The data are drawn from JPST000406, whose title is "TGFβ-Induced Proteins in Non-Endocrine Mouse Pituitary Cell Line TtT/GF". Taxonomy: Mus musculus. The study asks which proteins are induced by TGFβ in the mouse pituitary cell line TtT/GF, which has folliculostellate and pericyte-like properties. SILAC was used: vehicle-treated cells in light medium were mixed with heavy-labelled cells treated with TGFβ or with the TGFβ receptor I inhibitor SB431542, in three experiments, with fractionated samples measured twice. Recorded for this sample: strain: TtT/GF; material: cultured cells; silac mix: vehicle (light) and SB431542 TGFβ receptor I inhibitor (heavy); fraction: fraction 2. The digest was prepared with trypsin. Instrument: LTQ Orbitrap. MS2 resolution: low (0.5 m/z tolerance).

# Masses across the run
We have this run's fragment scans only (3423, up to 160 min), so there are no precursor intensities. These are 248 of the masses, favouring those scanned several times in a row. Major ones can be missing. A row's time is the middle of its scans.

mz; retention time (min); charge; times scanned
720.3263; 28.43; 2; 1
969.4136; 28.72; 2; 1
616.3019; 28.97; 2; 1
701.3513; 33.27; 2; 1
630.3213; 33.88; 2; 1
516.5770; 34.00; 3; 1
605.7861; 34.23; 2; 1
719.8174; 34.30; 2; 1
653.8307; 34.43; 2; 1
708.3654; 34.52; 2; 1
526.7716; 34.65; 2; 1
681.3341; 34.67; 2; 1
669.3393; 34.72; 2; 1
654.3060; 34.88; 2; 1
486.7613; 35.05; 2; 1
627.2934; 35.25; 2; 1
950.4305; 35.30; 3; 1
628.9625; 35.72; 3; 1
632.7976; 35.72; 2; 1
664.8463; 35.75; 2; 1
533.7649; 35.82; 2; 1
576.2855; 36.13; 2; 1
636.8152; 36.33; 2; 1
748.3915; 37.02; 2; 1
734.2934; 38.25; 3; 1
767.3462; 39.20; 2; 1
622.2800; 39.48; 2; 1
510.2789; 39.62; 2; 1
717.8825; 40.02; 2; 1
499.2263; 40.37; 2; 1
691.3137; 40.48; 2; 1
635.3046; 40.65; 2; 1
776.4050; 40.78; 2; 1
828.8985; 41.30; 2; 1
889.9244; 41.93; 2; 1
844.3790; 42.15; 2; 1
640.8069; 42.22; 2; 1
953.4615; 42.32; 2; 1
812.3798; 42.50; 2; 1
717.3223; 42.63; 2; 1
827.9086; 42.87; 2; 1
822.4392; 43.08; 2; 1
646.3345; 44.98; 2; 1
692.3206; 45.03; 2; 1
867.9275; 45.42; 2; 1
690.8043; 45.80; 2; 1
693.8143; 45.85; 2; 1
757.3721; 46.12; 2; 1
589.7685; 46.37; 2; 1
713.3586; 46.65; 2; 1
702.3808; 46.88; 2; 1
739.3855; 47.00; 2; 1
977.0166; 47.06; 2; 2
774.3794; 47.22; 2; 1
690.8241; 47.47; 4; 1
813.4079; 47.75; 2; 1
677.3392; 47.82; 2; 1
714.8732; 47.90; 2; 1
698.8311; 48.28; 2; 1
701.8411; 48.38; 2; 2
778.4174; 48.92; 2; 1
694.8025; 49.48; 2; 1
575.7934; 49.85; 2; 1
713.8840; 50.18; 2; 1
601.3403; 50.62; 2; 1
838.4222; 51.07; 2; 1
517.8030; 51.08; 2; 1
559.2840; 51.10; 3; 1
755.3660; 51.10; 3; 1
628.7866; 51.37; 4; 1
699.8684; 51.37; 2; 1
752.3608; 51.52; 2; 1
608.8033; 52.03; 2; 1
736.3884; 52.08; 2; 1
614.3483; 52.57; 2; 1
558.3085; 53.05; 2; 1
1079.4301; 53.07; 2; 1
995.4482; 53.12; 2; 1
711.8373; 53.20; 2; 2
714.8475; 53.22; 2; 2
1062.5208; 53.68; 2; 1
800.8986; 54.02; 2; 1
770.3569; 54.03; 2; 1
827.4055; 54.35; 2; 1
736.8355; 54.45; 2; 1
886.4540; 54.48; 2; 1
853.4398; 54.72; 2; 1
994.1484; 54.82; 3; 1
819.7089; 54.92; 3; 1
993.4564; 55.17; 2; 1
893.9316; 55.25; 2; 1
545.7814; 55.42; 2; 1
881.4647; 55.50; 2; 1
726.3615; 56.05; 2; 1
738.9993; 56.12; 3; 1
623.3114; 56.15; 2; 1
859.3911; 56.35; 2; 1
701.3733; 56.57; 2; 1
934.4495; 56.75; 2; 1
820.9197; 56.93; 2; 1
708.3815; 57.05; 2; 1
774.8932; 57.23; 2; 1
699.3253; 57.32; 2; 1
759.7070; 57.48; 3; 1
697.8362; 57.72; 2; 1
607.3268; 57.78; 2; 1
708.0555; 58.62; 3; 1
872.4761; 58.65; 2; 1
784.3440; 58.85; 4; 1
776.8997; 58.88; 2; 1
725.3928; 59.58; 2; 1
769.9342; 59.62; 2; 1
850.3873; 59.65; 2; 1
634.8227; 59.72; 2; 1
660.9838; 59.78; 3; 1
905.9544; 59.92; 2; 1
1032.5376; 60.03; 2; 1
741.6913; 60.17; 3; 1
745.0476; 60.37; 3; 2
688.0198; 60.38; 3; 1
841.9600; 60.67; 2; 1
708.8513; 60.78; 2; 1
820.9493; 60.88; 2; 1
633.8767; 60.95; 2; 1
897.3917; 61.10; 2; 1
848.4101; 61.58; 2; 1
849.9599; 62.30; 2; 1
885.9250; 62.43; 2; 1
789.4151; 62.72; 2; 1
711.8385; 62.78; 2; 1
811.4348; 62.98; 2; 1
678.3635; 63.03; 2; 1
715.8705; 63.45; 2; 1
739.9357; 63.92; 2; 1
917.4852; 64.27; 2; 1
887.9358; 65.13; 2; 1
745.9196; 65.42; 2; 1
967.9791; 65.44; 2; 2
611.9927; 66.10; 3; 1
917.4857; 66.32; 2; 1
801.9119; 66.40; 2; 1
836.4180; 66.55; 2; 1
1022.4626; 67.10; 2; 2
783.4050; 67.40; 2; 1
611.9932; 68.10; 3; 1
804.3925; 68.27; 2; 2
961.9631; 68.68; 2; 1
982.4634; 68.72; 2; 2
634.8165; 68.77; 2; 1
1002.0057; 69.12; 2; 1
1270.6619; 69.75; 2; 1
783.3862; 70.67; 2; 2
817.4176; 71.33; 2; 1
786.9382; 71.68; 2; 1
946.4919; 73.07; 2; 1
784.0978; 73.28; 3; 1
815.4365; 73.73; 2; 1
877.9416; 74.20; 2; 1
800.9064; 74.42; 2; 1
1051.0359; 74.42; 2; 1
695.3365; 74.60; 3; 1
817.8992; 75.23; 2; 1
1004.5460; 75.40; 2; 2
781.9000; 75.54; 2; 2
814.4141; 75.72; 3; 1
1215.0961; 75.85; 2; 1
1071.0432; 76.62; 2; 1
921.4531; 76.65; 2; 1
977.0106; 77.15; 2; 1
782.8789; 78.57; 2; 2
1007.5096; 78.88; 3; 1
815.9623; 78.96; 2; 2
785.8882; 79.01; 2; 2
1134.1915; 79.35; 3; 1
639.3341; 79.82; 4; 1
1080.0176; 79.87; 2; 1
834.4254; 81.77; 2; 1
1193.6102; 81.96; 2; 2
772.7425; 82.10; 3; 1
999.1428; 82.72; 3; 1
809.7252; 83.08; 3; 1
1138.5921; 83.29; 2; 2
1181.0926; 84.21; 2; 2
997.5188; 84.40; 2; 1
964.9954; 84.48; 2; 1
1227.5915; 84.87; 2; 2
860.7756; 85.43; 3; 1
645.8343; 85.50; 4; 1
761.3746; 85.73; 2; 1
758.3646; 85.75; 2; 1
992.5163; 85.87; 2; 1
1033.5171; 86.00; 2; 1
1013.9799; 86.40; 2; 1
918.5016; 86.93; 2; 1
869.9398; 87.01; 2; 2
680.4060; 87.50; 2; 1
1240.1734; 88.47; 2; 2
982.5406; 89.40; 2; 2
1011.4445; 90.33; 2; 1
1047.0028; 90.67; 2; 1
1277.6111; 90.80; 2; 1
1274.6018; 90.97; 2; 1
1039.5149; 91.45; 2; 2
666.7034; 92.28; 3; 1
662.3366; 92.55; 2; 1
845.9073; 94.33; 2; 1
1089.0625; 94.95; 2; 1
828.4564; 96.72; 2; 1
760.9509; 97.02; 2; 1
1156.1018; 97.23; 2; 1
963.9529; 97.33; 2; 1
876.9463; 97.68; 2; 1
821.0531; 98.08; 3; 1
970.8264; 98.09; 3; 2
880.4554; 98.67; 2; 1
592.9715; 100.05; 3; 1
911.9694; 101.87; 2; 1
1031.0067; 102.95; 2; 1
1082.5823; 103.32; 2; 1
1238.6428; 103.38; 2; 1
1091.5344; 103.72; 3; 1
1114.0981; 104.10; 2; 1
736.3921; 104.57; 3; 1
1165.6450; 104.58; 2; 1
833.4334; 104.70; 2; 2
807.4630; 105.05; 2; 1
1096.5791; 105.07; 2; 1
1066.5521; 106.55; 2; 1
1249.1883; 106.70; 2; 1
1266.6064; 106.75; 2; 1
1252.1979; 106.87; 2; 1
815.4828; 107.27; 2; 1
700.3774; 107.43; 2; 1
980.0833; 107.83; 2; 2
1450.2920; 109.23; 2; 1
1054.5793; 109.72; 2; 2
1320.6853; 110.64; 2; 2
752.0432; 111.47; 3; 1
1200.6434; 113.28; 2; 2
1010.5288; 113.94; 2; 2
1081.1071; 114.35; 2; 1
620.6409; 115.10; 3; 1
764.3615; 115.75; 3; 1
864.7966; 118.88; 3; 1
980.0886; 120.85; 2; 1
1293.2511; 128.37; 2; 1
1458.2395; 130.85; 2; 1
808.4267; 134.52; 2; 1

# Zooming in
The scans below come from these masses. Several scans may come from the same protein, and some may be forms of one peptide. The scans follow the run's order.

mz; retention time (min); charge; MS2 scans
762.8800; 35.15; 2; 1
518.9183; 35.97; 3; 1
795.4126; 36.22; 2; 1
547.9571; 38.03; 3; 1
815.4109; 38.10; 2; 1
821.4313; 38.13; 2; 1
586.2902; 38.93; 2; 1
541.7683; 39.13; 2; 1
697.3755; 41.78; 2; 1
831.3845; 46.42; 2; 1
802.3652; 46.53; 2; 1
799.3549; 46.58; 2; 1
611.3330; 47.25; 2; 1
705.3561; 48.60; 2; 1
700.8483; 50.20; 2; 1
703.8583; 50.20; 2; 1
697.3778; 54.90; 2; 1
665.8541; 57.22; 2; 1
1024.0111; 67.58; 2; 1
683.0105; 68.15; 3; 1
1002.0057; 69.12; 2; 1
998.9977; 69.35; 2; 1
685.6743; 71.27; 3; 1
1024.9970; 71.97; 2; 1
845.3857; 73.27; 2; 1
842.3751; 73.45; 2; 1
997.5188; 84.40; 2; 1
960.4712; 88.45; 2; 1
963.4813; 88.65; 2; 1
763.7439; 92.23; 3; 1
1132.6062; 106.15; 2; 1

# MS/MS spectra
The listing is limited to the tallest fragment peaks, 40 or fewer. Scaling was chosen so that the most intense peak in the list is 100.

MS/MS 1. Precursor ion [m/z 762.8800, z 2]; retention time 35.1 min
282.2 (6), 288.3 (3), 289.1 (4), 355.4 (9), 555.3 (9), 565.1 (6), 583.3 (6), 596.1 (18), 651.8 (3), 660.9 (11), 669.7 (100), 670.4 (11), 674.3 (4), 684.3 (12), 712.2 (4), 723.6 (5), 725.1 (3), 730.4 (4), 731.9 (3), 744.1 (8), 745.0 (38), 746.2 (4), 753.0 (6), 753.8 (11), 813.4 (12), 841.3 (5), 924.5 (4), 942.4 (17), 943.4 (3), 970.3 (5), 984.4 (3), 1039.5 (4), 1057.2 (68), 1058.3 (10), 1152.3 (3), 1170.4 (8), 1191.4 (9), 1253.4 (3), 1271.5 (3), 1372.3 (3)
Proposed peptide: GEFK(+6.02)DEEETVTTK(+6.02), probability 99%
Source protein: Clathrin interactor 1 (Clint1, Q99KN9)
Fragment assignments: 355.4 is y3+, 555.3 is y5+, 565.1 is b5-H2O+, 583.3 is b5+, 596.1 is y10++, 660.9 is y11-H2O++, 669.7 is y11++, 684.3 is y6+, 712.2 is b6+, 753.8 is p-H2O++, 813.4 is y7+, 841.3 is b7+, 924.5 is y8-H2O+, 942.4 is y8+, 943.4 is y8+ isotope, 970.3 is b8+, 1039.5 is y9-H2O+, 1057.2 is y9+, 1058.3 is y9+ isotope, 1152.3 is b10-H2O+, 1170.4 is b10+, 1191.4 is y10+, 1253.4 is b11-H2O+, 1271.5 is b11+

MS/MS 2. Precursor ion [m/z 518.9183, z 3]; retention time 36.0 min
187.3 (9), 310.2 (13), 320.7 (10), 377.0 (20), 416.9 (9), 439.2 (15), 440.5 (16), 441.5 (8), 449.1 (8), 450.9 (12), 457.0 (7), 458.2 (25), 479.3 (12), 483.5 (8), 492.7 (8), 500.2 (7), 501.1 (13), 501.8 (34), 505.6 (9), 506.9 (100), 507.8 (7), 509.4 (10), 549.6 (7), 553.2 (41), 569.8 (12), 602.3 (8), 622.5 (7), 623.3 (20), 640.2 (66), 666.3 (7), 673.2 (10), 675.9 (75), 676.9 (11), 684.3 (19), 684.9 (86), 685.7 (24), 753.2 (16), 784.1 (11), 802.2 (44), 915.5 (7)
Proposed peptide: SVTEQGAELSNEER(+6.02), probability 99%
Source protein: 14-3-3 protein zeta/delta (Ywhaz, P63101)
Fragment assignments: 310.2 is y2+, 320.7 is y5++, 377.0 is y6++, 439.2 is y3+, 449.1 is b9-H2O++, 458.2 is b9++, 492.7 is b10-H2O++, 501.8 is b10++, 505.6 is y9++, 549.6 is b11-H2O++, 553.2 is y4+, 569.8 is y10++, 602.3 is b6+, 623.3 is b12++ or y5-NH3+, 640.2 is y5+, 673.2 is b7+, 675.9 is y12-H2O++, 684.9 is y12++, 753.2 is y6+, 802.2 is b8+, 915.5 is b9+

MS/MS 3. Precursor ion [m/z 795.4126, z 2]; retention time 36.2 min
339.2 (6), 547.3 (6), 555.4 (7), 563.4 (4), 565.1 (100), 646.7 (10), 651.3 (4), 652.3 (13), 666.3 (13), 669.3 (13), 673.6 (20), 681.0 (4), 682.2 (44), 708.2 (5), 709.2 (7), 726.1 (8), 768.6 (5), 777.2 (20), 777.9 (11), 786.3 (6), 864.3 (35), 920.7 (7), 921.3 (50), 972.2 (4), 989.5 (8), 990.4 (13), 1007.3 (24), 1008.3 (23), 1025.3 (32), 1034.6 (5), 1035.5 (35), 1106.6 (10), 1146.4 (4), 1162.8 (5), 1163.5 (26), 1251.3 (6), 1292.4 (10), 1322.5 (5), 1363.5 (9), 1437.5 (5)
Proposed peptide: IIAEGANGPTTPEADK(+6.02), probability 99%
Source protein: Glutamate dehydrogenase 1, mitochondrial (Glud1, P26443)
Fragment assignments: 339.2 is y3+, 547.3 is y5-H2O+, 555.4 is b6+, 565.1 is y5+, 646.7 is y13++, 651.3 is b7-H2O+, 652.3 is b7-NH3+, 666.3 is y6+, 669.3 is b7+, 682.2 is y14++, 708.2 is b8-H2O+, 709.2 is b8-NH3+, 726.1 is b8+, 786.3 is p-H2O++, 864.3 is y8+, 921.3 is y9+, 1007.3 is b11-H2O+, 1025.3 is b11+, 1035.5 is y10+, 1106.6 is y11+, 1146.4 is y12-NH3+, 1163.5 is y12+, 1251.3 is b13+, 1292.4 is y13+, 1322.5 is b14+, 1363.5 is y14+, 1437.5 is b15+

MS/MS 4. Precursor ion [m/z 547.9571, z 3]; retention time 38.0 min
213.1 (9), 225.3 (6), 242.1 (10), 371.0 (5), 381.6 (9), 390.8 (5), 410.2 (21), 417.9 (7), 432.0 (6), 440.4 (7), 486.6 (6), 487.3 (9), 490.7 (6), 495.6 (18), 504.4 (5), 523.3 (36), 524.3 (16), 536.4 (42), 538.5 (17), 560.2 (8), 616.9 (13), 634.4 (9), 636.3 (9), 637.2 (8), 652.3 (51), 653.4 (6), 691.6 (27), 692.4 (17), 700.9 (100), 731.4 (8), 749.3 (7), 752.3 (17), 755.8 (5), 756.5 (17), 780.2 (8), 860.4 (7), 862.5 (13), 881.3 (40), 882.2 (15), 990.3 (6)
Proposed peptide: LQEK(+6.02)EDLQELNDR(+6.02), probability 99%
Source protein: Prelamin-A/C (Lmna, P48678)
Fragment assignments: 242.1 is b2+, 381.6 is y6-H2O++, 390.8 is y6++, 410.2 is y3+, 432.0 is b7++, 495.6 is b8++ or y8-H2O++, 523.3 is y4+, 524.3 is y4+ isotope, 560.2 is b9++ or y9-H2O++, 616.9 is b10++, 634.4 is b5+, 636.3 is y10++, 652.3 is y5+, 653.4 is y5+ isotope, 700.9 is y11++, 749.3 is b6+, 755.8 is y12-H2O++, 862.5 is b7+

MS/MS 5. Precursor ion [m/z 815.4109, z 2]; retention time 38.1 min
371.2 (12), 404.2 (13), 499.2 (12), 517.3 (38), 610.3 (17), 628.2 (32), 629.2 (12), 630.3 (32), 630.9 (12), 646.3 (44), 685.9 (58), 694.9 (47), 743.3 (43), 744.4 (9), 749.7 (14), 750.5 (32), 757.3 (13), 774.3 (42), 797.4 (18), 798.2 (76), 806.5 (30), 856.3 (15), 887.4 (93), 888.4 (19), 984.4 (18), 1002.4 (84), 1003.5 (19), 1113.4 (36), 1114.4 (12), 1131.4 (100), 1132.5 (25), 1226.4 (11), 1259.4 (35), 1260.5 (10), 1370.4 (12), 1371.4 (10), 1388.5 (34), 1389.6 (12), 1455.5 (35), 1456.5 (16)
Proposed peptide: LQEKEDLQELNDR, probability 99%
Source protein: Prelamin-A/C (Lmna, P48678)
Fragment assignments: 371.2 is b3+, 404.2 is y3+, 499.2 is b4+, 517.3 is y4+, 610.3 is b5-H2O+, 628.2 is b5+, 629.2 is b5+ isotope, 630.3 is y10++, 646.3 is y5+, 694.9 is y11++, 743.3 is b6+, 744.4 is b6+ isotope, 757.3 is y6-NH3+, 774.3 is y6+, 806.5 is p-H2O++, 856.3 is b7+, 887.4 is y7+, 888.4 is y7+ isotope, 984.4 is b8+, 1002.4 is y8+, 1003.5 is y8+ isotope, 1113.4 is b9+, 1131.4 is y9+, 1132.5 is y9+ isotope, 1259.4 is y10+, 1260.5 is y10+ isotope, 1388.5 is y11+, 1389.6 is y11+ isotope, 1455.5 is b12+, 1456.5 is b12+ isotope

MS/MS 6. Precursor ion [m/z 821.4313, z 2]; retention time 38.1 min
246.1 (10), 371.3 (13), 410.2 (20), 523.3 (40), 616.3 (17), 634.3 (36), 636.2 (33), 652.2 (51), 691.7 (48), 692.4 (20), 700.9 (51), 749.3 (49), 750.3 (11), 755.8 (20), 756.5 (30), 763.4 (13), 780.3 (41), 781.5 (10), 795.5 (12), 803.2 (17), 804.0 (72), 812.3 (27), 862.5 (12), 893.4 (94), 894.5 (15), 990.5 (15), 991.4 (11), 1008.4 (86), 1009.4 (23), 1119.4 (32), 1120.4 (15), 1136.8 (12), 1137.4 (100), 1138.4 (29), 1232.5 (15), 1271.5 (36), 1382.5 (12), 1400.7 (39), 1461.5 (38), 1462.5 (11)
The same neutral mass as scan 4, at another charge and at about the same time. Shared peaks include that scan's b5+, b6+, b7+, y3+, y4+, y5+, y10++ and y11++.
Proposed peptide: LQEK(+6.02)EDLQELNDR(+6.02), probability 99%
Source protein: Prelamin-A/C (Lmna, P48678)
Fragment assignments: 371.3 is b3+, 410.2 is y3+, 523.3 is y4+, 616.3 is b5-H2O+, 634.3 is b5+, 636.2 is y10++, 652.2 is y5+, 700.9 is y11++, 749.3 is b6+, 750.3 is b6+ isotope, 755.8 is y12-H2O++, 763.4 is y6-NH3+, 780.3 is y6+, 781.5 is y6+ isotope, 812.3 is p-H2O++, 862.5 is b7+, 893.4 is y7+, 894.5 is y7+ isotope, 990.5 is b8+, 991.4 is b8+ isotope, 1008.4 is y8+, 1009.4 is y8+ isotope, 1119.4 is b9+, 1120.4 is b9+ isotope, 1137.4 is y9+, 1138.4 is y9+ isotope, 1232.5 is b10+, 1271.5 is y10+, 1382.5 is y11-H2O+, 1400.7 is y11+, 1461.5 is b12+, 1462.5 is b12+ isotope

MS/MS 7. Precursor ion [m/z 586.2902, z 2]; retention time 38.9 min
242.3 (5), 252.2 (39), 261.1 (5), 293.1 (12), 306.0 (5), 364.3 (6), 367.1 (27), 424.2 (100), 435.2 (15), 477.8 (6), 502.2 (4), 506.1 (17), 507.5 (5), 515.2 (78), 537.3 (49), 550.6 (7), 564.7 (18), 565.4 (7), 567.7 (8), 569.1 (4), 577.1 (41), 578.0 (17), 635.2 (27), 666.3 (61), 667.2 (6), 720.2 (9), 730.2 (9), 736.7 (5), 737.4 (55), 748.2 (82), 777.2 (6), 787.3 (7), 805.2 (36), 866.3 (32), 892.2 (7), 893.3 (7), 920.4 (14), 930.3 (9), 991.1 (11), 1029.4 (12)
Proposed peptide: AAYEAELGDAR(+6.02), probability 99%
Source protein: Prelamin-A/C (Lmna, P48678)
Fragment assignments: 252.2 is y2+, 306.0 is b3+, 367.1 is y3+, 424.2 is y4+, 435.2 is b4+, 506.1 is b5+, 515.2 is y9++, 537.3 is y5+, 550.6 is y10++, 577.1 is p-H2O++, 635.2 is b6+, 666.3 is y6+, 667.2 is y6+ isotope, 720.2 is y7-NH3+ or a7+, 730.2 is b7-H2O+, 737.4 is y7+, 748.2 is b7+, 787.3 is b8-H2O+, 805.2 is b8+, 866.3 is y8+, 892.2 is a9+, 920.4 is b9+, 991.1 is b10+, 1029.4 is y9+

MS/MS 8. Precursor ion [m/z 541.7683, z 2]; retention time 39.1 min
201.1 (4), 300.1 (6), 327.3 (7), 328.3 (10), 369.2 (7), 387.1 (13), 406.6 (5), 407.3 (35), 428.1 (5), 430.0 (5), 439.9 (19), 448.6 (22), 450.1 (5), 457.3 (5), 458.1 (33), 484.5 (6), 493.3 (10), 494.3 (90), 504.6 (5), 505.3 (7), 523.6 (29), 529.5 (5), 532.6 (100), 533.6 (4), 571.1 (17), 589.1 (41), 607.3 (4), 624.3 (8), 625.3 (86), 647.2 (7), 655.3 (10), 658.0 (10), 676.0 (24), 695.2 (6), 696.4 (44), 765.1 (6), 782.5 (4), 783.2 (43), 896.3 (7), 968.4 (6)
Proposed peptide: ADLSAMSPER(+6.02), probability 99%
Source protein: R86 (Serpinb9b, Q9DAV6)
Fragment assignments: 300.1 is b3+, 369.2 is b4-H2O+, 387.1 is b4+, 407.3 is y3+, 439.9 is y8-H2O++ or b5-H2O+, 448.6 is y8++, 458.1 is b5+, 494.3 is y4+, 532.6 is p-H2O++, 571.1 is b6-H2O+, 589.1 is b6+, 607.3 is y5-H2O+, 625.3 is y5+, 676.0 is b7+, 696.4 is y6+, 783.2 is y7+, 896.3 is y8+

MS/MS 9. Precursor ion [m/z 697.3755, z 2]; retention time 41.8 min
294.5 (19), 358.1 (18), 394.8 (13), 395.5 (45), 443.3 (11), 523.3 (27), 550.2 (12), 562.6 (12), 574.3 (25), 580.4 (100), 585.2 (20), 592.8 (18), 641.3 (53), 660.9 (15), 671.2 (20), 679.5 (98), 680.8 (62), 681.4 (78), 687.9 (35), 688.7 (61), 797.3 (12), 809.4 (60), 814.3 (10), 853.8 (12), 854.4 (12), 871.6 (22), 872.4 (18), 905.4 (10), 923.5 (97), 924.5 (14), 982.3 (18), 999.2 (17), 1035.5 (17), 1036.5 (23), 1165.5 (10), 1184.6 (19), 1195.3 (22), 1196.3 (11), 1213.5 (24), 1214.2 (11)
Proposed peptide: LDELNQTGQTLR(+6.02), probability 99%
Source protein: Utrophin (Utrn, E9Q6R7)
Fragment assignments: 358.1 is b3+, 443.3 is a4+, 523.3 is y4+, 574.3 is y10-H2O++, 580.4 is y5+, 585.2 is b5+, 641.3 is y11++, 681.4 is y6+, 688.7 is p-H2O++, 797.3 is b7-NH3+, 809.4 is y7+, 814.3 is b7+, 854.4 is b8-NH3+, 905.4 is y8-H2O+, 923.5 is y8+, 924.5 is y8+ isotope, 982.3 is b9-NH3+, 1036.5 is y9+, 1165.5 is y10+, 1213.5 is b11+

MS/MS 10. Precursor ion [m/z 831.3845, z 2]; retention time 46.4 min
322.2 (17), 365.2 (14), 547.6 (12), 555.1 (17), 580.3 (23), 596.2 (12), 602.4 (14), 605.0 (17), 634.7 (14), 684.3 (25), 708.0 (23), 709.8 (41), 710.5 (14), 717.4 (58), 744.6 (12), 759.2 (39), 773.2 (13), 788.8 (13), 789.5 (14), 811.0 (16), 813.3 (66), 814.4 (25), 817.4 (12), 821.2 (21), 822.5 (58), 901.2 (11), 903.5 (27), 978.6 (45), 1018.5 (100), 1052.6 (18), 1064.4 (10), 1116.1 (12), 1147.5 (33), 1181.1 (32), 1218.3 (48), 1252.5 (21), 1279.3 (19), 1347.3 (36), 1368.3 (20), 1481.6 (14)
Proposed peptide: GSVAEAEDC(+57.02)YNTALR(+6.02), probability 99%
Source protein: UDP-N-acetylglucosamine--peptide N-acetylglucosaminyltransferase 110 kDa subunit (Ogt, Q8CGY8)
Fragment assignments: 365.2 is y3+, 580.3 is y5+, 709.8 is y12++, 759.2 is b8+, 822.5 is p-H2O++, 901.2 is b9-H2O+, 903.5 is y7+, 1018.5 is y8+, 1064.4 is b10-H2O+, 1147.5 is y9+, 1218.3 is y10+, 1279.3 is b12-H2O+, 1347.3 is y11+, 1368.3 is b13+, 1481.6 is b14+

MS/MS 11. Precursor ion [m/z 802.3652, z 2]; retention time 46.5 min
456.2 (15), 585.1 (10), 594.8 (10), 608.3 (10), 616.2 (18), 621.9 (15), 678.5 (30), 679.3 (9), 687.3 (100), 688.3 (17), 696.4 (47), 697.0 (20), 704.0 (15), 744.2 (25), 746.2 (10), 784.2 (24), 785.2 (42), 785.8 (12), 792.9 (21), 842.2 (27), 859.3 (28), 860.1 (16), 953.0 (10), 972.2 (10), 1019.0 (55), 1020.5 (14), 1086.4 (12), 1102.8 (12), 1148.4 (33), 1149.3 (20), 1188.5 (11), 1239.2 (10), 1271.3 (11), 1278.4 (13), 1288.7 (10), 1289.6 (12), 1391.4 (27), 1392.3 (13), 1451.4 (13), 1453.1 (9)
Proposed peptide: VLNEEC(+57.02)DQNWYK(+6.02), probability 99%
Source protein: Growth factor receptor-bound protein 2 (Grb2, Q60631)
Fragment assignments: 456.2 is b4+, 585.1 is b5+, 616.2 is y4+, 687.3 is y10-H2O++, 696.4 is y10++, 744.2 is y5+, 842.2 is b7-H2O+ or y6-NH3+, 859.3 is y6+, 860.1 is b7+, 1019.0 is y7+, 1148.4 is y8+, 1149.3 is y8+ isotope, 1271.3 is b10-NH3+, 1391.4 is y10+, 1392.3 is y10+ isotope, 1451.4 is b11+

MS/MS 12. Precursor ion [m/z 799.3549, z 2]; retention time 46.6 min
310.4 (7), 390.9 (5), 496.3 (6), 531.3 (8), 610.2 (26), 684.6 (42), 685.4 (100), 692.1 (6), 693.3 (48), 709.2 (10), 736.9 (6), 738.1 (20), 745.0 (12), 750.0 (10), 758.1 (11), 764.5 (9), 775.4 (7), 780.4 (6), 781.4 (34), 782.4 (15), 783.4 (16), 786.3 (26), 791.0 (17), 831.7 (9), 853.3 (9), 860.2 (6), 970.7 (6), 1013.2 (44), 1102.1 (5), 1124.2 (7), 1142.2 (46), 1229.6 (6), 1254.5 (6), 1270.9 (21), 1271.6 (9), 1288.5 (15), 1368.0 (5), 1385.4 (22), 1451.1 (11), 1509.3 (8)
Compared with scan 11, the neutral mass is about 6.02 Da lighter. Recurring here: scan 11's b7+. Shifted by that mass: that scan's y4+ to 610.2, y5+ to 738.1, y6+ to 853.3, y7+ to 1013.2, y8+ to 1142.2.
Proposed peptide: VLNEEC(+57.02)DQNWYK, probability 99%
Source protein: Growth factor receptor-bound protein 2 (Grb2, Q60631)
Fragment assignments: 496.3 is y3+, 610.2 is y4+, 693.3 is y10++, 738.1 is y5+, 745.0 is b6+, 750.0 is y11++, 853.3 is y6+, 860.2 is b7+, 1013.2 is y7+, 1102.1 is b9+, 1124.2 is y8-H2O+, 1142.2 is y8+, 1254.5 is y9-NH3+, 1288.5 is b10+, 1385.4 is y10+

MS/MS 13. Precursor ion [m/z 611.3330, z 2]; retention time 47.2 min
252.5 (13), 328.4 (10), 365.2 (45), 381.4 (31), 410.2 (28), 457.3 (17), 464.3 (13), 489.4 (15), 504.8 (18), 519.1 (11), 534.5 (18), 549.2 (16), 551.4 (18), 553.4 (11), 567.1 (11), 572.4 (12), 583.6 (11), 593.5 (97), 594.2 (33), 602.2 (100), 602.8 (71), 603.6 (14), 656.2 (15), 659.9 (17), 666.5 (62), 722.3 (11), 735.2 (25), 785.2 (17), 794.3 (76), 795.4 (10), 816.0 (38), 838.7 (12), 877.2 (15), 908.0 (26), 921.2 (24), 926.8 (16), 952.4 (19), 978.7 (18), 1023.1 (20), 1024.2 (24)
Proposed peptide: ENALQDSVLAR(+6.02), probability 99%
Source protein: Utrophin (Utrn, E9Q6R7)
Fragment assignments: 365.2 is y3+, 410.2 is b4-H2O+, 464.3 is y4+, 551.4 is y5+, 602.2 is p-H2O++, 666.5 is y6+, 794.3 is y7+, 795.4 is y7+ isotope, 952.4 is b9-H2O+, 978.7 is y9+

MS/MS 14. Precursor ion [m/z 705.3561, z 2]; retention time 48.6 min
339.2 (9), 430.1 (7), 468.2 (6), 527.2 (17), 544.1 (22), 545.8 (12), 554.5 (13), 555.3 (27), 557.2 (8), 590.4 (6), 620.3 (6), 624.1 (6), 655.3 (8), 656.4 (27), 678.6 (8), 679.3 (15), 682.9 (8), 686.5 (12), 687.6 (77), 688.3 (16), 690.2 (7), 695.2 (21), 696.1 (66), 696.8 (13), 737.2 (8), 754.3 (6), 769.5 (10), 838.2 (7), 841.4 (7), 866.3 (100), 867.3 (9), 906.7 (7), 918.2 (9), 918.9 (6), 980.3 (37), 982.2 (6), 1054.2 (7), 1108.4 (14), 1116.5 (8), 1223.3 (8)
Proposed peptide: WDQNPLTSESVK(+6.02), probability 99%
Source protein: Phosphopentomutase (Pgm2, Q7TSV4)
Fragment assignments: 339.2 is y3+, 430.1 is b3+, 468.2 is y4+, 527.2 is b4-NH3+, 544.1 is b4+, 545.8 is y10-H2O++, 555.3 is y5+, 624.1 is b5-NH3+, 656.4 is y6+, 696.1 is p-H2O++, 737.2 is b6-NH3+, 754.3 is b6+, 769.5 is y7+, 838.2 is b7-NH3+, 866.3 is y8+, 867.3 is y8+ isotope, 980.3 is y9+, 1054.2 is b9-NH3+, 1108.4 is y10+, 1223.3 is y11+

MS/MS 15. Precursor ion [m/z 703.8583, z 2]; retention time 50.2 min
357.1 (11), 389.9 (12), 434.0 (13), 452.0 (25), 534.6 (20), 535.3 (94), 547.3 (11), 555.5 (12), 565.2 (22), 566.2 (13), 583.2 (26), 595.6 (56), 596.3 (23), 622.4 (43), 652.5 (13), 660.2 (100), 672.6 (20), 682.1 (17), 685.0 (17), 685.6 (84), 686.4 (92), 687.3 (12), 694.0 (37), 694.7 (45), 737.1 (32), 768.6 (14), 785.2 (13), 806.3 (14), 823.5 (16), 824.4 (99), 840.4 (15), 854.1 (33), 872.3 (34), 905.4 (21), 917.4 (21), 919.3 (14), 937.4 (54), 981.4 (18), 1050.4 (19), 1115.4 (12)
Proposed peptide: ENLLLSDSPPC(+57.02)R(+6.02), probability 99%
Source protein: Rho-associated protein kinase 2 (Rock2, P70336)
Fragment assignments: 357.1 is b3+, 452.0 is b4-H2O+, 535.3 is y4+, 565.2 is b5-H2O+, 583.2 is b5+, 622.4 is y5+, 694.7 is p-H2O++, 737.1 is y6+, 785.2 is b7+, 806.3 is y7-H2O+, 824.4 is y7+, 872.3 is b8+, 919.3 is y8-H2O+, 937.4 is y8+, 1050.4 is y9+

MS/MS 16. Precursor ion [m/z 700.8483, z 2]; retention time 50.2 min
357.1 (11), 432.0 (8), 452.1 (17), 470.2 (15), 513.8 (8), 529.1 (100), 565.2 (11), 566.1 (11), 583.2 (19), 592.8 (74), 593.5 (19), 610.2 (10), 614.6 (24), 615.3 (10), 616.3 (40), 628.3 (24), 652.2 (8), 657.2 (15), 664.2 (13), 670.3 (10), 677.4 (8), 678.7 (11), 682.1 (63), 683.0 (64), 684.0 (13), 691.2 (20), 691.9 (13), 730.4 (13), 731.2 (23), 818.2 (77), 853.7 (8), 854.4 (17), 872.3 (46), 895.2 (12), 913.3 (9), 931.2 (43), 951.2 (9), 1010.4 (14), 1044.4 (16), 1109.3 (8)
Relative to scan 15, the neutral mass is about 6.02 Da lighter. Recurring here: scan 15's b3+, b5+ and b8+. Shifted by that mass: that scan's y4+ to 529.1, y5+ to 616.3, y6+ to 731.2, y7+ to 818.2, y8+ to 931.2.
Proposed peptide: ENLLLSDSPPC(+57.02)R, probability 99%
Source protein: Rho-associated protein kinase 2 (Rock2, P70336)
Fragment assignments: 357.1 is b3+, 432.0 is y3+, 452.1 is b4-H2O+, 470.2 is b4+, 513.8 is y9-H2O++, 529.1 is y4+, 565.2 is b5-H2O+, 566.1 is b5-NH3+, 583.2 is b5+, 616.3 is y5+, 652.2 is b6-H2O+, 670.3 is b6+, 691.9 is p-H2O++, 731.2 is y6+, 818.2 is y7+, 854.4 is b8-H2O+, 872.3 is b8+, 931.2 is y8+, 1044.4 is y9+

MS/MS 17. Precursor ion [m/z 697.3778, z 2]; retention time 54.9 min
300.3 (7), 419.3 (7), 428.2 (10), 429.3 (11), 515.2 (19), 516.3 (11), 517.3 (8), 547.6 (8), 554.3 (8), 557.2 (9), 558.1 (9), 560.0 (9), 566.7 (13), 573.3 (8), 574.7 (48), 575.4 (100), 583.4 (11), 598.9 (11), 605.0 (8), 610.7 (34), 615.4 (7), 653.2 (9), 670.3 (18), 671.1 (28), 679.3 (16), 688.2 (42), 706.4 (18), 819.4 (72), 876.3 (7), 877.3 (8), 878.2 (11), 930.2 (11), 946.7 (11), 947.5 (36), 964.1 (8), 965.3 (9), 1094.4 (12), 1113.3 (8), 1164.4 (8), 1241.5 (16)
Proposed peptide: IDAFQLPQEAQK(+6.02), probability 99%
Source protein: Utrophin (Utrn, E9Q6R7)
Fragment assignments: 300.3 is b3+, 419.3 is a4+, 429.3 is b4-H2O+, 557.2 is b5-H2O+, 575.4 is b5+, 583.4 is y10++, 670.3 is b6-H2O+, 706.4 is y6+, 819.4 is y7+, 947.5 is y8+, 1094.4 is y9+, 1113.3 is b10+, 1241.5 is b11+

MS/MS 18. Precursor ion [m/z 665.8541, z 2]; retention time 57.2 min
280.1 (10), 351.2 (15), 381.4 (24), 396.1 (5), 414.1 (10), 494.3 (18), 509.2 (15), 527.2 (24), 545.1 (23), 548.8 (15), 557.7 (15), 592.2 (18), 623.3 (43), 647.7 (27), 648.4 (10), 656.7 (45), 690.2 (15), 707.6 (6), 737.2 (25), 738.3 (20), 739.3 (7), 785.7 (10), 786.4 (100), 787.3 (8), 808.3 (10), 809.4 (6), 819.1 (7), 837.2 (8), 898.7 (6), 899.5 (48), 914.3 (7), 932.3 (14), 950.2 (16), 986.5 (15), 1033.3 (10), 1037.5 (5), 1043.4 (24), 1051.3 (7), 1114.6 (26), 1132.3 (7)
Proposed peptide: TDAGSLYELTVR(+6.02), probability 99%
Source protein: F-box only protein 2 (Fbxo2, Q80UW2)
Fragment assignments: 280.1 is y2+, 381.4 is y3+, 414.1 is b5-H2O+, 494.3 is y4+, 527.2 is b6-H2O+, 545.1 is b6+, 548.8 is y10-H2O++, 557.7 is y10++, 623.3 is y5+, 656.7 is p-H2O++, 690.2 is b7-H2O+, 786.4 is y6+, 787.3 is y6+ isotope, 837.2 is b8+, 899.5 is y7+, 932.3 is b9-H2O+, 986.5 is y8+, 1043.4 is y9+, 1051.3 is b10+, 1114.6 is y10+

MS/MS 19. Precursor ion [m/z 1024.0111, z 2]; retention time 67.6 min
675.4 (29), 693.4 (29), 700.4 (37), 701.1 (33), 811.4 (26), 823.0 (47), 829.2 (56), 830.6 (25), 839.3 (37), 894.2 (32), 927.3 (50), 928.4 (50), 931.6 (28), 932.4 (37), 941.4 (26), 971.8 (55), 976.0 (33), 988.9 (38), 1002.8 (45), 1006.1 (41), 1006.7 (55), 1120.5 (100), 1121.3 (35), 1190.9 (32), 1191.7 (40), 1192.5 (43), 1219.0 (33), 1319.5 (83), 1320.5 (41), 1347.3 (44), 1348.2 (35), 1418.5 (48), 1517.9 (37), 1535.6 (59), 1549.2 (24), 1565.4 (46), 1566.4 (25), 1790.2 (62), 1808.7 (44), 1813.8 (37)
Proposed peptide: GIVDQSQQAYQEAFEISK(+6.02), probability 85%
Source protein: 14-3-3 protein zeta/delta (Ywhaz, P63101)
Fragment assignments: 700.4 is y6+, 811.4 is y7-H2O+, 829.2 is y7+, 927.3 is b9+, 1120.5 is y9+, 1191.7 is y10+, 1319.5 is y11+, 1320.5 is y11+ isotope, 1347.3 is b12+, 1348.2 is b12+ isotope, 1418.5 is b13+, 1565.4 is b14+, 1566.4 is b14+ isotope

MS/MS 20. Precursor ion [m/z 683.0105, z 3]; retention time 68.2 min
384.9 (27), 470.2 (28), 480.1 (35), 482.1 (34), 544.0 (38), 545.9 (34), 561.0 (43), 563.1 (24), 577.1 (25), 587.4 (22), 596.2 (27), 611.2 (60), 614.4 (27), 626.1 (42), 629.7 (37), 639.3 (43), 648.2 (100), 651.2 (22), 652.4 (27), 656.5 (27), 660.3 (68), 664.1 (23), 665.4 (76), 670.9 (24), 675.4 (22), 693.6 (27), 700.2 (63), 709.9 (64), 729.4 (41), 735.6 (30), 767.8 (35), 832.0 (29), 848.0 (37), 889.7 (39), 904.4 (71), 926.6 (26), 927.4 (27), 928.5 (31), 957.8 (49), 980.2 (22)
Proposed peptide: GIVDQSQQAYQEAFEISK(+6.02), probability 99%
Source protein: 14-3-3 protein zeta/delta (Ywhaz, P63101)
Fragment assignments: 545.9 is b10++, 561.0 is y9++, 587.4 is y10-H2O++, 596.2 is y10++, 660.3 is y11++, 665.4 is b12-H2O++, 700.2 is y6+, 709.9 is b13++, 767.8 is y13++, 832.0 is y14++, 848.0 is b15++, 889.7 is y15++, 904.4 is b16++, 927.4 is b9+, 957.8 is y8+

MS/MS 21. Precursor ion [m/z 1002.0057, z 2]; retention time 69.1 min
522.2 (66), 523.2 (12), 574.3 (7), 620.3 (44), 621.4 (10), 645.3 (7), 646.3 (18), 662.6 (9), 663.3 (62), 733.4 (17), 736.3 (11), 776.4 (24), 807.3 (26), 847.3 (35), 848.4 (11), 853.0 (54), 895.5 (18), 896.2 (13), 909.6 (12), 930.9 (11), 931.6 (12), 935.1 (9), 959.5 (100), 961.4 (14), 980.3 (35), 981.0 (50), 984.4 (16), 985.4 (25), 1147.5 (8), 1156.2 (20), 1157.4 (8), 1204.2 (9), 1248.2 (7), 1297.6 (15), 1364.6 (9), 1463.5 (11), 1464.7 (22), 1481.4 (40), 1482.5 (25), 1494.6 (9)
Proposed peptide: ANIPIMDTGENPEVPFPR(+6.02), probability 99%
Source protein: V-type proton ATPase 116 kDa subunit a 1 (Atp6v0a1, Q9Z1G4)
Fragment assignments: 522.2 is y4+, 523.2 is y4+ isotope, 574.3 is y10++, 847.3 is y7+, 848.4 is y7+ isotope, 853.0 is y15++, 896.2 is b9-NH3+, 909.6 is y16++, 961.4 is y8+, 1147.5 is y10+, 1156.2 is b11+, 1157.4 is b11+ isotope, 1463.5 is b14-H2O+, 1481.4 is b14+, 1482.5 is b14+ isotope, 1494.6 is y13+

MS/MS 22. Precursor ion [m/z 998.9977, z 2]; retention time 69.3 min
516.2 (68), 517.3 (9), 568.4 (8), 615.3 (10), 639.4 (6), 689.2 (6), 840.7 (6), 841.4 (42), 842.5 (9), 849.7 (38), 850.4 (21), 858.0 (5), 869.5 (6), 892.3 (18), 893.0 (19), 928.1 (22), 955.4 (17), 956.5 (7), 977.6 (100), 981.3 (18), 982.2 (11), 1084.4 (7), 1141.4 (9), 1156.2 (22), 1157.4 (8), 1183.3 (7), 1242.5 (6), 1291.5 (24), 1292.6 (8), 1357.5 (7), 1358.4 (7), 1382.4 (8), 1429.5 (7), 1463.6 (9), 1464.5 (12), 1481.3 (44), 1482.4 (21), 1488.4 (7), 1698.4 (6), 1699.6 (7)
Against scan 21, the neutral mass is about 6.02 Da lighter. Recurring here: that scan's b11+ and b14+. Moved by the same mass: that scan's y4+ to 516.2, y7+ to 841.4, y8+ to 955.4, y10+ to 1141.4, y13+ to 1488.4.
Proposed peptide: ANIPIMDTGENPEVPFPR, probability 99%
Source protein: V-type proton ATPase 116 kDa subunit a 1 (Atp6v0a1, Q9Z1G4)
Fragment assignments: 516.2 is y4+, 517.3 is y4+ isotope, 615.3 is y5+, 841.4 is y7+, 842.5 is y7+ isotope, 849.7 is y15++, 955.4 is y8+, 956.5 is y8+ isotope, 1084.4 is y9+, 1141.4 is y10+, 1156.2 is b11+, 1242.5 is y11+, 1357.5 is y12+, 1358.4 is y12+ isotope, 1382.4 is b13+, 1463.6 is b14-H2O+, 1464.5 is b14-NH3+, 1481.3 is b14+, 1482.4 is b14+ isotope, 1488.4 is y13+

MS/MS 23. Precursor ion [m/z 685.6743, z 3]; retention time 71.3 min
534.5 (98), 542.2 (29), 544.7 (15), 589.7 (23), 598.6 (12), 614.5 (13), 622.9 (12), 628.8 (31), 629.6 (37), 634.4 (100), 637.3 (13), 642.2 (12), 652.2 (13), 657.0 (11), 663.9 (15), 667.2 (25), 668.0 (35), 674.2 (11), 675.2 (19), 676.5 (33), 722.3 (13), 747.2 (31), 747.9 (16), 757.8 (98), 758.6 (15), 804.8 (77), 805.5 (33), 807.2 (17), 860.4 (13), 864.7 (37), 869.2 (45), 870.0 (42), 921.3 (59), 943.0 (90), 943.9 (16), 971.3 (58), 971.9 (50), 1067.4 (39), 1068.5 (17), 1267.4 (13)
Proposed peptide: LGFEDLIAEPETTHSFDK(+6.02), probability 99%
Source protein: Caveolin-2 (Cav2, Q9WVC3)
Fragment assignments: 534.5 is y9++, 598.6 is y10++ or b11-H2O++, 634.4 is y11++, 675.2 is b6+, 722.3 is y6-H2O+, 747.2 is y13++, 804.8 is y14++, 869.2 is y15++, 943.0 is y16++, 971.3 is y17++, 1067.4 is y9+, 1068.5 is y9+ isotope, 1267.4 is y11+

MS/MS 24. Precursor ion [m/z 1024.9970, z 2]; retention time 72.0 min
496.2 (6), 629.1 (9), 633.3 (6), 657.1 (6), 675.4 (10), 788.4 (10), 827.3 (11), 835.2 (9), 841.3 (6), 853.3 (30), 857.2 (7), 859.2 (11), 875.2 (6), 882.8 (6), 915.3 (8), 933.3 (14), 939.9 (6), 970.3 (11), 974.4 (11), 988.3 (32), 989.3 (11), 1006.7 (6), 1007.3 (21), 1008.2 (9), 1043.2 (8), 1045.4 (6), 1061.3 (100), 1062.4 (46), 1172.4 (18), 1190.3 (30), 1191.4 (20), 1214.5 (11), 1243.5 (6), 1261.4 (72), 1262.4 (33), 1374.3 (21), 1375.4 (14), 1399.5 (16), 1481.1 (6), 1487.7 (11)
Relative to scan 23, the neutral mass is about 6.02 Da lighter. Shared peaks include scan 23's b6+. Moved by the same mass, divided by the ion's charge: scan 23's y9+ to 1061.3, y11+ to 1261.4, y16++ to 939.9.
Proposed peptide: LGFEDLIAEPETTHSFDK, probability 99%
Source protein: Caveolin-2 (Cav2, Q9WVC3)
Fragment assignments: 496.2 is y4+, 633.3 is y5+, 657.1 is b6-H2O+, 675.4 is b6+, 788.4 is b7+, 835.2 is y7+, 841.3 is b8-H2O+, 857.2 is y15-H2O++, 859.2 is b8+, 939.9 is y16++, 970.3 is b9-H2O+, 988.3 is b9+, 989.3 is b9+ isotope, 1043.2 is y9-H2O+, 1061.3 is y9+, 1062.4 is y9+ isotope, 1172.4 is y10-H2O+, 1190.3 is y10+, 1191.4 is y10+ isotope, 1214.5 is b11+, 1243.5 is y11-H2O+, 1261.4 is y11+, 1262.4 is y11+ isotope, 1374.3 is y12+, 1375.4 is y12+ isotope, 1487.7 is y13+

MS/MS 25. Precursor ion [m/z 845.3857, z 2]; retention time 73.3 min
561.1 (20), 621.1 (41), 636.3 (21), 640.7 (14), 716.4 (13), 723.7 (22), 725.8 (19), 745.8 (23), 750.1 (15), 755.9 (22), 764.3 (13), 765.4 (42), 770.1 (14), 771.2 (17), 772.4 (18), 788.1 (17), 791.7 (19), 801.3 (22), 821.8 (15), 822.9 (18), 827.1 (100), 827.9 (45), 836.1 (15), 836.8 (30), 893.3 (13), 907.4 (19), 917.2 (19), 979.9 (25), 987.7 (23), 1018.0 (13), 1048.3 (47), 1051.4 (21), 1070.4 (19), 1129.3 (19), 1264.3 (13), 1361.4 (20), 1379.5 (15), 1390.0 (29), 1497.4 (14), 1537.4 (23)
Proposed peptide: FYDSEMEQVNFFK(+6.02), probability 99%
Source protein: R86 (Serpinb9b, Q9DAV6)
Fragment assignments: 561.1 is y4+, 771.2 is y6-NH3+, 836.1 is p-H2O++, 917.2 is y7+, 1048.3 is y8+, 1129.3 is b9+, 1361.4 is y11-H2O+, 1379.5 is y11+, 1537.4 is b12+

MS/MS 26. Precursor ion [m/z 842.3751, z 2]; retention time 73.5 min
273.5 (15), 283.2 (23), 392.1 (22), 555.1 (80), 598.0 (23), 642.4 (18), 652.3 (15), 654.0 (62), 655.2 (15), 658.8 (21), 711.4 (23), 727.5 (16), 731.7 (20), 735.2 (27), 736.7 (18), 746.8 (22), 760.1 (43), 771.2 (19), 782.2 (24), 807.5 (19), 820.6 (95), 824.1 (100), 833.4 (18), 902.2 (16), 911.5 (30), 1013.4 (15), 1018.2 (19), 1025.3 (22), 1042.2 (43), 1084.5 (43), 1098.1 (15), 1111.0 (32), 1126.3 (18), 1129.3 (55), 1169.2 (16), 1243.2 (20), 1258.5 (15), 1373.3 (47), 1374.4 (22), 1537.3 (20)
Relative to scan 25, the neutral mass is about 6.02 Da lighter. Recurring here: that scan's b9+ and b12+. Shifted by that mass: scan 25's y4+ to 555.1, y7+ to 911.5, y8+ to 1042.2, y11+ to 1373.3.
Proposed peptide: FYDSEMEQVNFFK, probability 99%
Source protein: R86 (Serpinb9b, Q9DAV6)
Fragment assignments: 555.1 is y4+, 654.0 is y5+, 782.2 is y6+, 833.4 is p-H2O++, 902.2 is b7+, 911.5 is y7+, 1025.3 is y8-NH3+, 1042.2 is y8+, 1129.3 is b9+, 1243.2 is b10+, 1258.5 is y10+, 1373.3 is y11+, 1374.4 is y11+ isotope, 1537.3 is b12+

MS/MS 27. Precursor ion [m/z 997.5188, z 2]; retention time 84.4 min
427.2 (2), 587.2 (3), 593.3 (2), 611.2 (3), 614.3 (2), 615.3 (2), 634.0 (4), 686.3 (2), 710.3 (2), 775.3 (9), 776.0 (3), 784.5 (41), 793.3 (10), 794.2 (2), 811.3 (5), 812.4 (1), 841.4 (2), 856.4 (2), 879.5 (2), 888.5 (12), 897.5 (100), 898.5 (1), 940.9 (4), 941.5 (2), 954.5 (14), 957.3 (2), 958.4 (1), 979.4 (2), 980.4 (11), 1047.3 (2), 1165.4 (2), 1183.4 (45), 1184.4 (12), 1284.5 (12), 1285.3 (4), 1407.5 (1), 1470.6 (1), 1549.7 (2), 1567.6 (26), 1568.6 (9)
Proposed peptide: LSPEPWTPETGLVTDAFK(+6.02), probability 99%
Source protein: Long-chain-fatty-acid--CoA ligase 4 (Acsl4, Q9QUJ7)
Fragment assignments: 587.2 is y5+, 710.3 is b6+, 775.3 is y14-H2O++, 784.5 is y14++, 793.3 is b7-H2O+, 794.2 is b7-H2O+ isotope, 811.3 is b7+, 812.4 is b7+ isotope, 856.4 is y8+, 888.5 is y16-H2O++, 897.5 is y16++, 940.9 is y17++, 1183.4 is y11+, 1184.4 is y11+ isotope, 1284.5 is y12+, 1285.3 is y12+ isotope, 1567.6 is y14+, 1568.6 is y14+ isotope

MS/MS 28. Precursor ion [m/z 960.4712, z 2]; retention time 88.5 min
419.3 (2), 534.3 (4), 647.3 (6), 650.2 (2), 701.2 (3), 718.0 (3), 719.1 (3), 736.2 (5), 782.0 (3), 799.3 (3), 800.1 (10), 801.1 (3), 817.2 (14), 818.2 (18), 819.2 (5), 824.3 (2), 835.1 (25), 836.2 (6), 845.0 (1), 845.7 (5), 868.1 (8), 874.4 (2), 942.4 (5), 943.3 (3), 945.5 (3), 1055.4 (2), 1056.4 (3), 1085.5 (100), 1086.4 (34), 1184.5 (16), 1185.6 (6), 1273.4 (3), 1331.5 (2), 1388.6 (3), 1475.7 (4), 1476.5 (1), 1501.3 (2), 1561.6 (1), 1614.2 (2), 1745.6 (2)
Proposed peptide: NASGDSGFVPNNILDIMR, probability 99%
Source protein: Epidermal growth factor receptor kinase substrate 8 (Eps8, Q08509)
Fragment assignments: 419.3 is y3+, 534.3 is y4+, 647.3 is y5+, 718.0 is b8-H2O+, 719.1 is b8-NH3+, 736.2 is b8+, 817.2 is b9-H2O+, 818.2 is b9-NH3+, 819.2 is b9-NH3+ isotope, 824.3 is y15++, 835.1 is b9+, 836.2 is b9+ isotope, 868.1 is y16++, 874.4 is y7+, 1085.5 is y9+, 1086.4 is y9+ isotope, 1184.5 is y10+, 1185.6 is y10+ isotope, 1273.4 is b13+, 1388.6 is y12+, 1475.7 is y13+, 1476.5 is y13+ isotope

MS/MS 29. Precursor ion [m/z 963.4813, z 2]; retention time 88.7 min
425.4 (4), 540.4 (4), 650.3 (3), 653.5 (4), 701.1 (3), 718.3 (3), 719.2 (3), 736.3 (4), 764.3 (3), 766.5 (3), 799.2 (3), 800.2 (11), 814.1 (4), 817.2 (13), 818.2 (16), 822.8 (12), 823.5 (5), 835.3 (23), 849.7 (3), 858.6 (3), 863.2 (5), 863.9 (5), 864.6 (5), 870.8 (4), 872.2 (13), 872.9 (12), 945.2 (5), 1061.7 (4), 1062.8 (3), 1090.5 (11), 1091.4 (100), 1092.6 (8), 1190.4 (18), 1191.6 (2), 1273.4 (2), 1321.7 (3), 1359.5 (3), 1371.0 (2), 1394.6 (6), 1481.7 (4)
Compared with scan 28, the neutral mass is about 6.02 Da heavier. The peaks in common include that scan's b8+, b9+ and b13+. Shifted by that mass: that scan's y3+ to 425.4, y4+ to 540.4, y5+ to 653.5, y9+ to 1091.4, y10+ to 1190.4.
Proposed peptide: NASGDSGFVPNNILDIMR(+6.02), probability 99%
Source protein: Epidermal growth factor receptor kinase substrate 8 (Eps8, Q08509)
Fragment assignments: 425.4 is y3+, 540.4 is y4+, 653.5 is y5+, 718.3 is b8-H2O+, 719.2 is b8-NH3+, 736.3 is b8+, 766.5 is y6+, 817.2 is b9-H2O+, 818.2 is b9-NH3+, 835.3 is b9+, 870.8 is y16++, 1091.4 is y9+, 1092.6 is y9+ isotope, 1190.4 is y10+, 1273.4 is b13+, 1394.6 is y12+, 1481.7 is y13+

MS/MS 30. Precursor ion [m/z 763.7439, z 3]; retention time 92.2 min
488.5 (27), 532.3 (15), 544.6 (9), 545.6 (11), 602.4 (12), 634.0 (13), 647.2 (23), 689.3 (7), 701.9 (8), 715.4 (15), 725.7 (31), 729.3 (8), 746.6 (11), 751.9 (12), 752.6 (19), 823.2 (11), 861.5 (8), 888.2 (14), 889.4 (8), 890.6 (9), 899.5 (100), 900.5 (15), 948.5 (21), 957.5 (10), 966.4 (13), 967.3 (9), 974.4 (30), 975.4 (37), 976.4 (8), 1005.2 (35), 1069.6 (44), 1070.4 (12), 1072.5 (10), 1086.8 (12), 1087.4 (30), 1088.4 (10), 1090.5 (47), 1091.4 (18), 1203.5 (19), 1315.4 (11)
Proposed peptide: NGWK(+6.02)PVGDLLIDSLQDHIEK(+6.02), probability 90%
Source protein: Utrophin (Utrn, E9Q6R7)
Fragment assignments: 488.5 is y8++, 532.3 is y4+, 545.6 is y9++, 602.4 is y10++, 647.2 is y5+, 715.4 is y12++, 725.7 is y19+++, 888.2 is y7+, 889.4 is y7+ isotope, 890.6 is y16-H2O++, 899.5 is y16++, 957.5 is y8-H2O+ or y17-H2O++, 966.4 is y17++, 975.4 is y8+, 976.4 is y8+ isotope, 1072.5 is y9-H2O+, 1090.5 is y9+, 1091.4 is y9+ isotope, 1203.5 is y10+

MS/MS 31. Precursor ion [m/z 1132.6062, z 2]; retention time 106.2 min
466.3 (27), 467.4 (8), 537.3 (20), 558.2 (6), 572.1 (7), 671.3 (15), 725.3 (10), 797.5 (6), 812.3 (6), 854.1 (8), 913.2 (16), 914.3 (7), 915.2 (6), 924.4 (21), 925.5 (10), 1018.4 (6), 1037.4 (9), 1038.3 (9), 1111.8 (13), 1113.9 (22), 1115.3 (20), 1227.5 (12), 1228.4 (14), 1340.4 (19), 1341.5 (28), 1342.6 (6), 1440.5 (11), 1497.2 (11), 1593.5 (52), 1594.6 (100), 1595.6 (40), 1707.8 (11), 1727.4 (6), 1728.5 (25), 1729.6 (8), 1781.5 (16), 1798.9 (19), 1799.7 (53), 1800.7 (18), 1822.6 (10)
Proposed peptide: MVLVDLPGVINTVTSGMAPDTK(+6.02), probability 99%
Source protein: Dynamin-like GTPase OPA1, mitochondrial (Opa1, P58281)
Fragment assignments: 466.3 is y4+, 467.4 is y4+ isotope, 537.3 is y5+, 558.2 is b5+, 671.3 is b6+, 725.3 is y7+, 812.3 is y8+, 854.1 is y17++, 913.2 is y9+, 914.3 is y9+ isotope, 924.4 is b9+, 925.5 is b9+ isotope, 1037.4 is b10+, 1227.5 is y12+, 1340.4 is y13+, 1593.5 is y16+, 1798.9 is b18+

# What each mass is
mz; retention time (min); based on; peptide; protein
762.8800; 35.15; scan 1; GEFK(+6.02)DEEETVTTK(+6.02); Clint1
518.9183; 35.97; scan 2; SVTEQGAELSNEER(+6.02); Ywhaz
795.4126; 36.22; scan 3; IIAEGANGPTTPEADK(+6.02); Glud1
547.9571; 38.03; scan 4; LQEK(+6.02)EDLQELNDR(+6.02); Lmna
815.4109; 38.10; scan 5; LQEKEDLQELNDR; Lmna
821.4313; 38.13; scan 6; LQEK(+6.02)EDLQELNDR(+6.02); Lmna
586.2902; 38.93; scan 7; AAYEAELGDAR(+6.02); Lmna
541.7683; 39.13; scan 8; ADLSAMSPER(+6.02); Serpinb9b
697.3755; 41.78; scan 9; LDELNQTGQTLR(+6.02); Utrn
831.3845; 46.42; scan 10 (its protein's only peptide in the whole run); GSVAEAEDC(+57.02)YNTALR(+6.02); Ogt (rests on one peptide)
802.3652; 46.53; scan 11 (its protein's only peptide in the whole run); VLNEEC(+57.02)DQNWYK(+6.02); Grb2 (rests on one peptide)
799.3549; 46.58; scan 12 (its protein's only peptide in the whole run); VLNEEC(+57.02)DQNWYK; Grb2 (rests on one peptide)
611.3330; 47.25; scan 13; ENALQDSVLAR(+6.02); Utrn
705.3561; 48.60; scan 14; WDQNPLTSESVK(+6.02); Pgm2
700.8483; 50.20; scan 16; ENLLLSDSPPC(+57.02)R; Rock2
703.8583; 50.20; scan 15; ENLLLSDSPPC(+57.02)R(+6.02); Rock2
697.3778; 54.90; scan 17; IDAFQLPQEAQK(+6.02); Utrn
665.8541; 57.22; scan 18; TDAGSLYELTVR(+6.02); Fbxo2
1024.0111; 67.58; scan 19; GIVDQSQQAYQEAFEISK(+6.02); Ywhaz
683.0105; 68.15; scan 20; GIVDQSQQAYQEAFEISK(+6.02); Ywhaz
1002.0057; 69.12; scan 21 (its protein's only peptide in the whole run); ANIPIMDTGENPEVPFPR(+6.02); Atp6v0a1 (rests on one peptide)
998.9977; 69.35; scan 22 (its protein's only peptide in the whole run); ANIPIMDTGENPEVPFPR; Atp6v0a1 (rests on one peptide)
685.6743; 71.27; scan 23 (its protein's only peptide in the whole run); LGFEDLIAEPETTHSFDK(+6.02); Cav2 (rests on one peptide)
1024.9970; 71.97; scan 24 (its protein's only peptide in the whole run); LGFEDLIAEPETTHSFDK; Cav2 (rests on one peptide)
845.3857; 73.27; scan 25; FYDSEMEQVNFFK(+6.02); Serpinb9b
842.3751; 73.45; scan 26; FYDSEMEQVNFFK; Serpinb9b
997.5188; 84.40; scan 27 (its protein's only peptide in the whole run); LSPEPWTPETGLVTDAFK(+6.02); Acsl4 (rests on one peptide)
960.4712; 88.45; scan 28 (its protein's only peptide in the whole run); NASGDSGFVPNNILDIMR; Eps8 (rests on one peptide)
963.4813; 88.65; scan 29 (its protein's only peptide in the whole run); NASGDSGFVPNNILDIMR(+6.02); Eps8 (rests on one peptide)
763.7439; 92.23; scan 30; NGWK(+6.02)PVGDLLIDSLQDHIEK(+6.02); Utrn
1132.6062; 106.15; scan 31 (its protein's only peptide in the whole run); MVLVDLPGVINTVTSGMAPDTK(+6.02); Opa1 (rests on one peptide)

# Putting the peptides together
- Scans 2, 19 and 20: 2 peptides of 14-3-3 protein zeta/delta (Ywhaz, P63101). These scans cover residues 28-41 and 140-157 of its 245 residues.
- Scans 4, 5, 6 and 7: 2 peptides of Prelamin-A/C (Lmna, P48678). These scans cover residues 29-41 and 79-89 of its 665 residues.
- Scans 8, 25 and 26: 2 peptides of R86 (Serpinb9b, Q9DAV6). These scans cover residues 111-123 and 298-307 of its 377 residues.
- Scans 9, 13, 17 and 30: 4 peptides of Utrophin (Utrn, E9Q6R7). These scans cover residues 745-756, 1368-1379, 2474-2484 and 2713-2732 of its 3430 residues.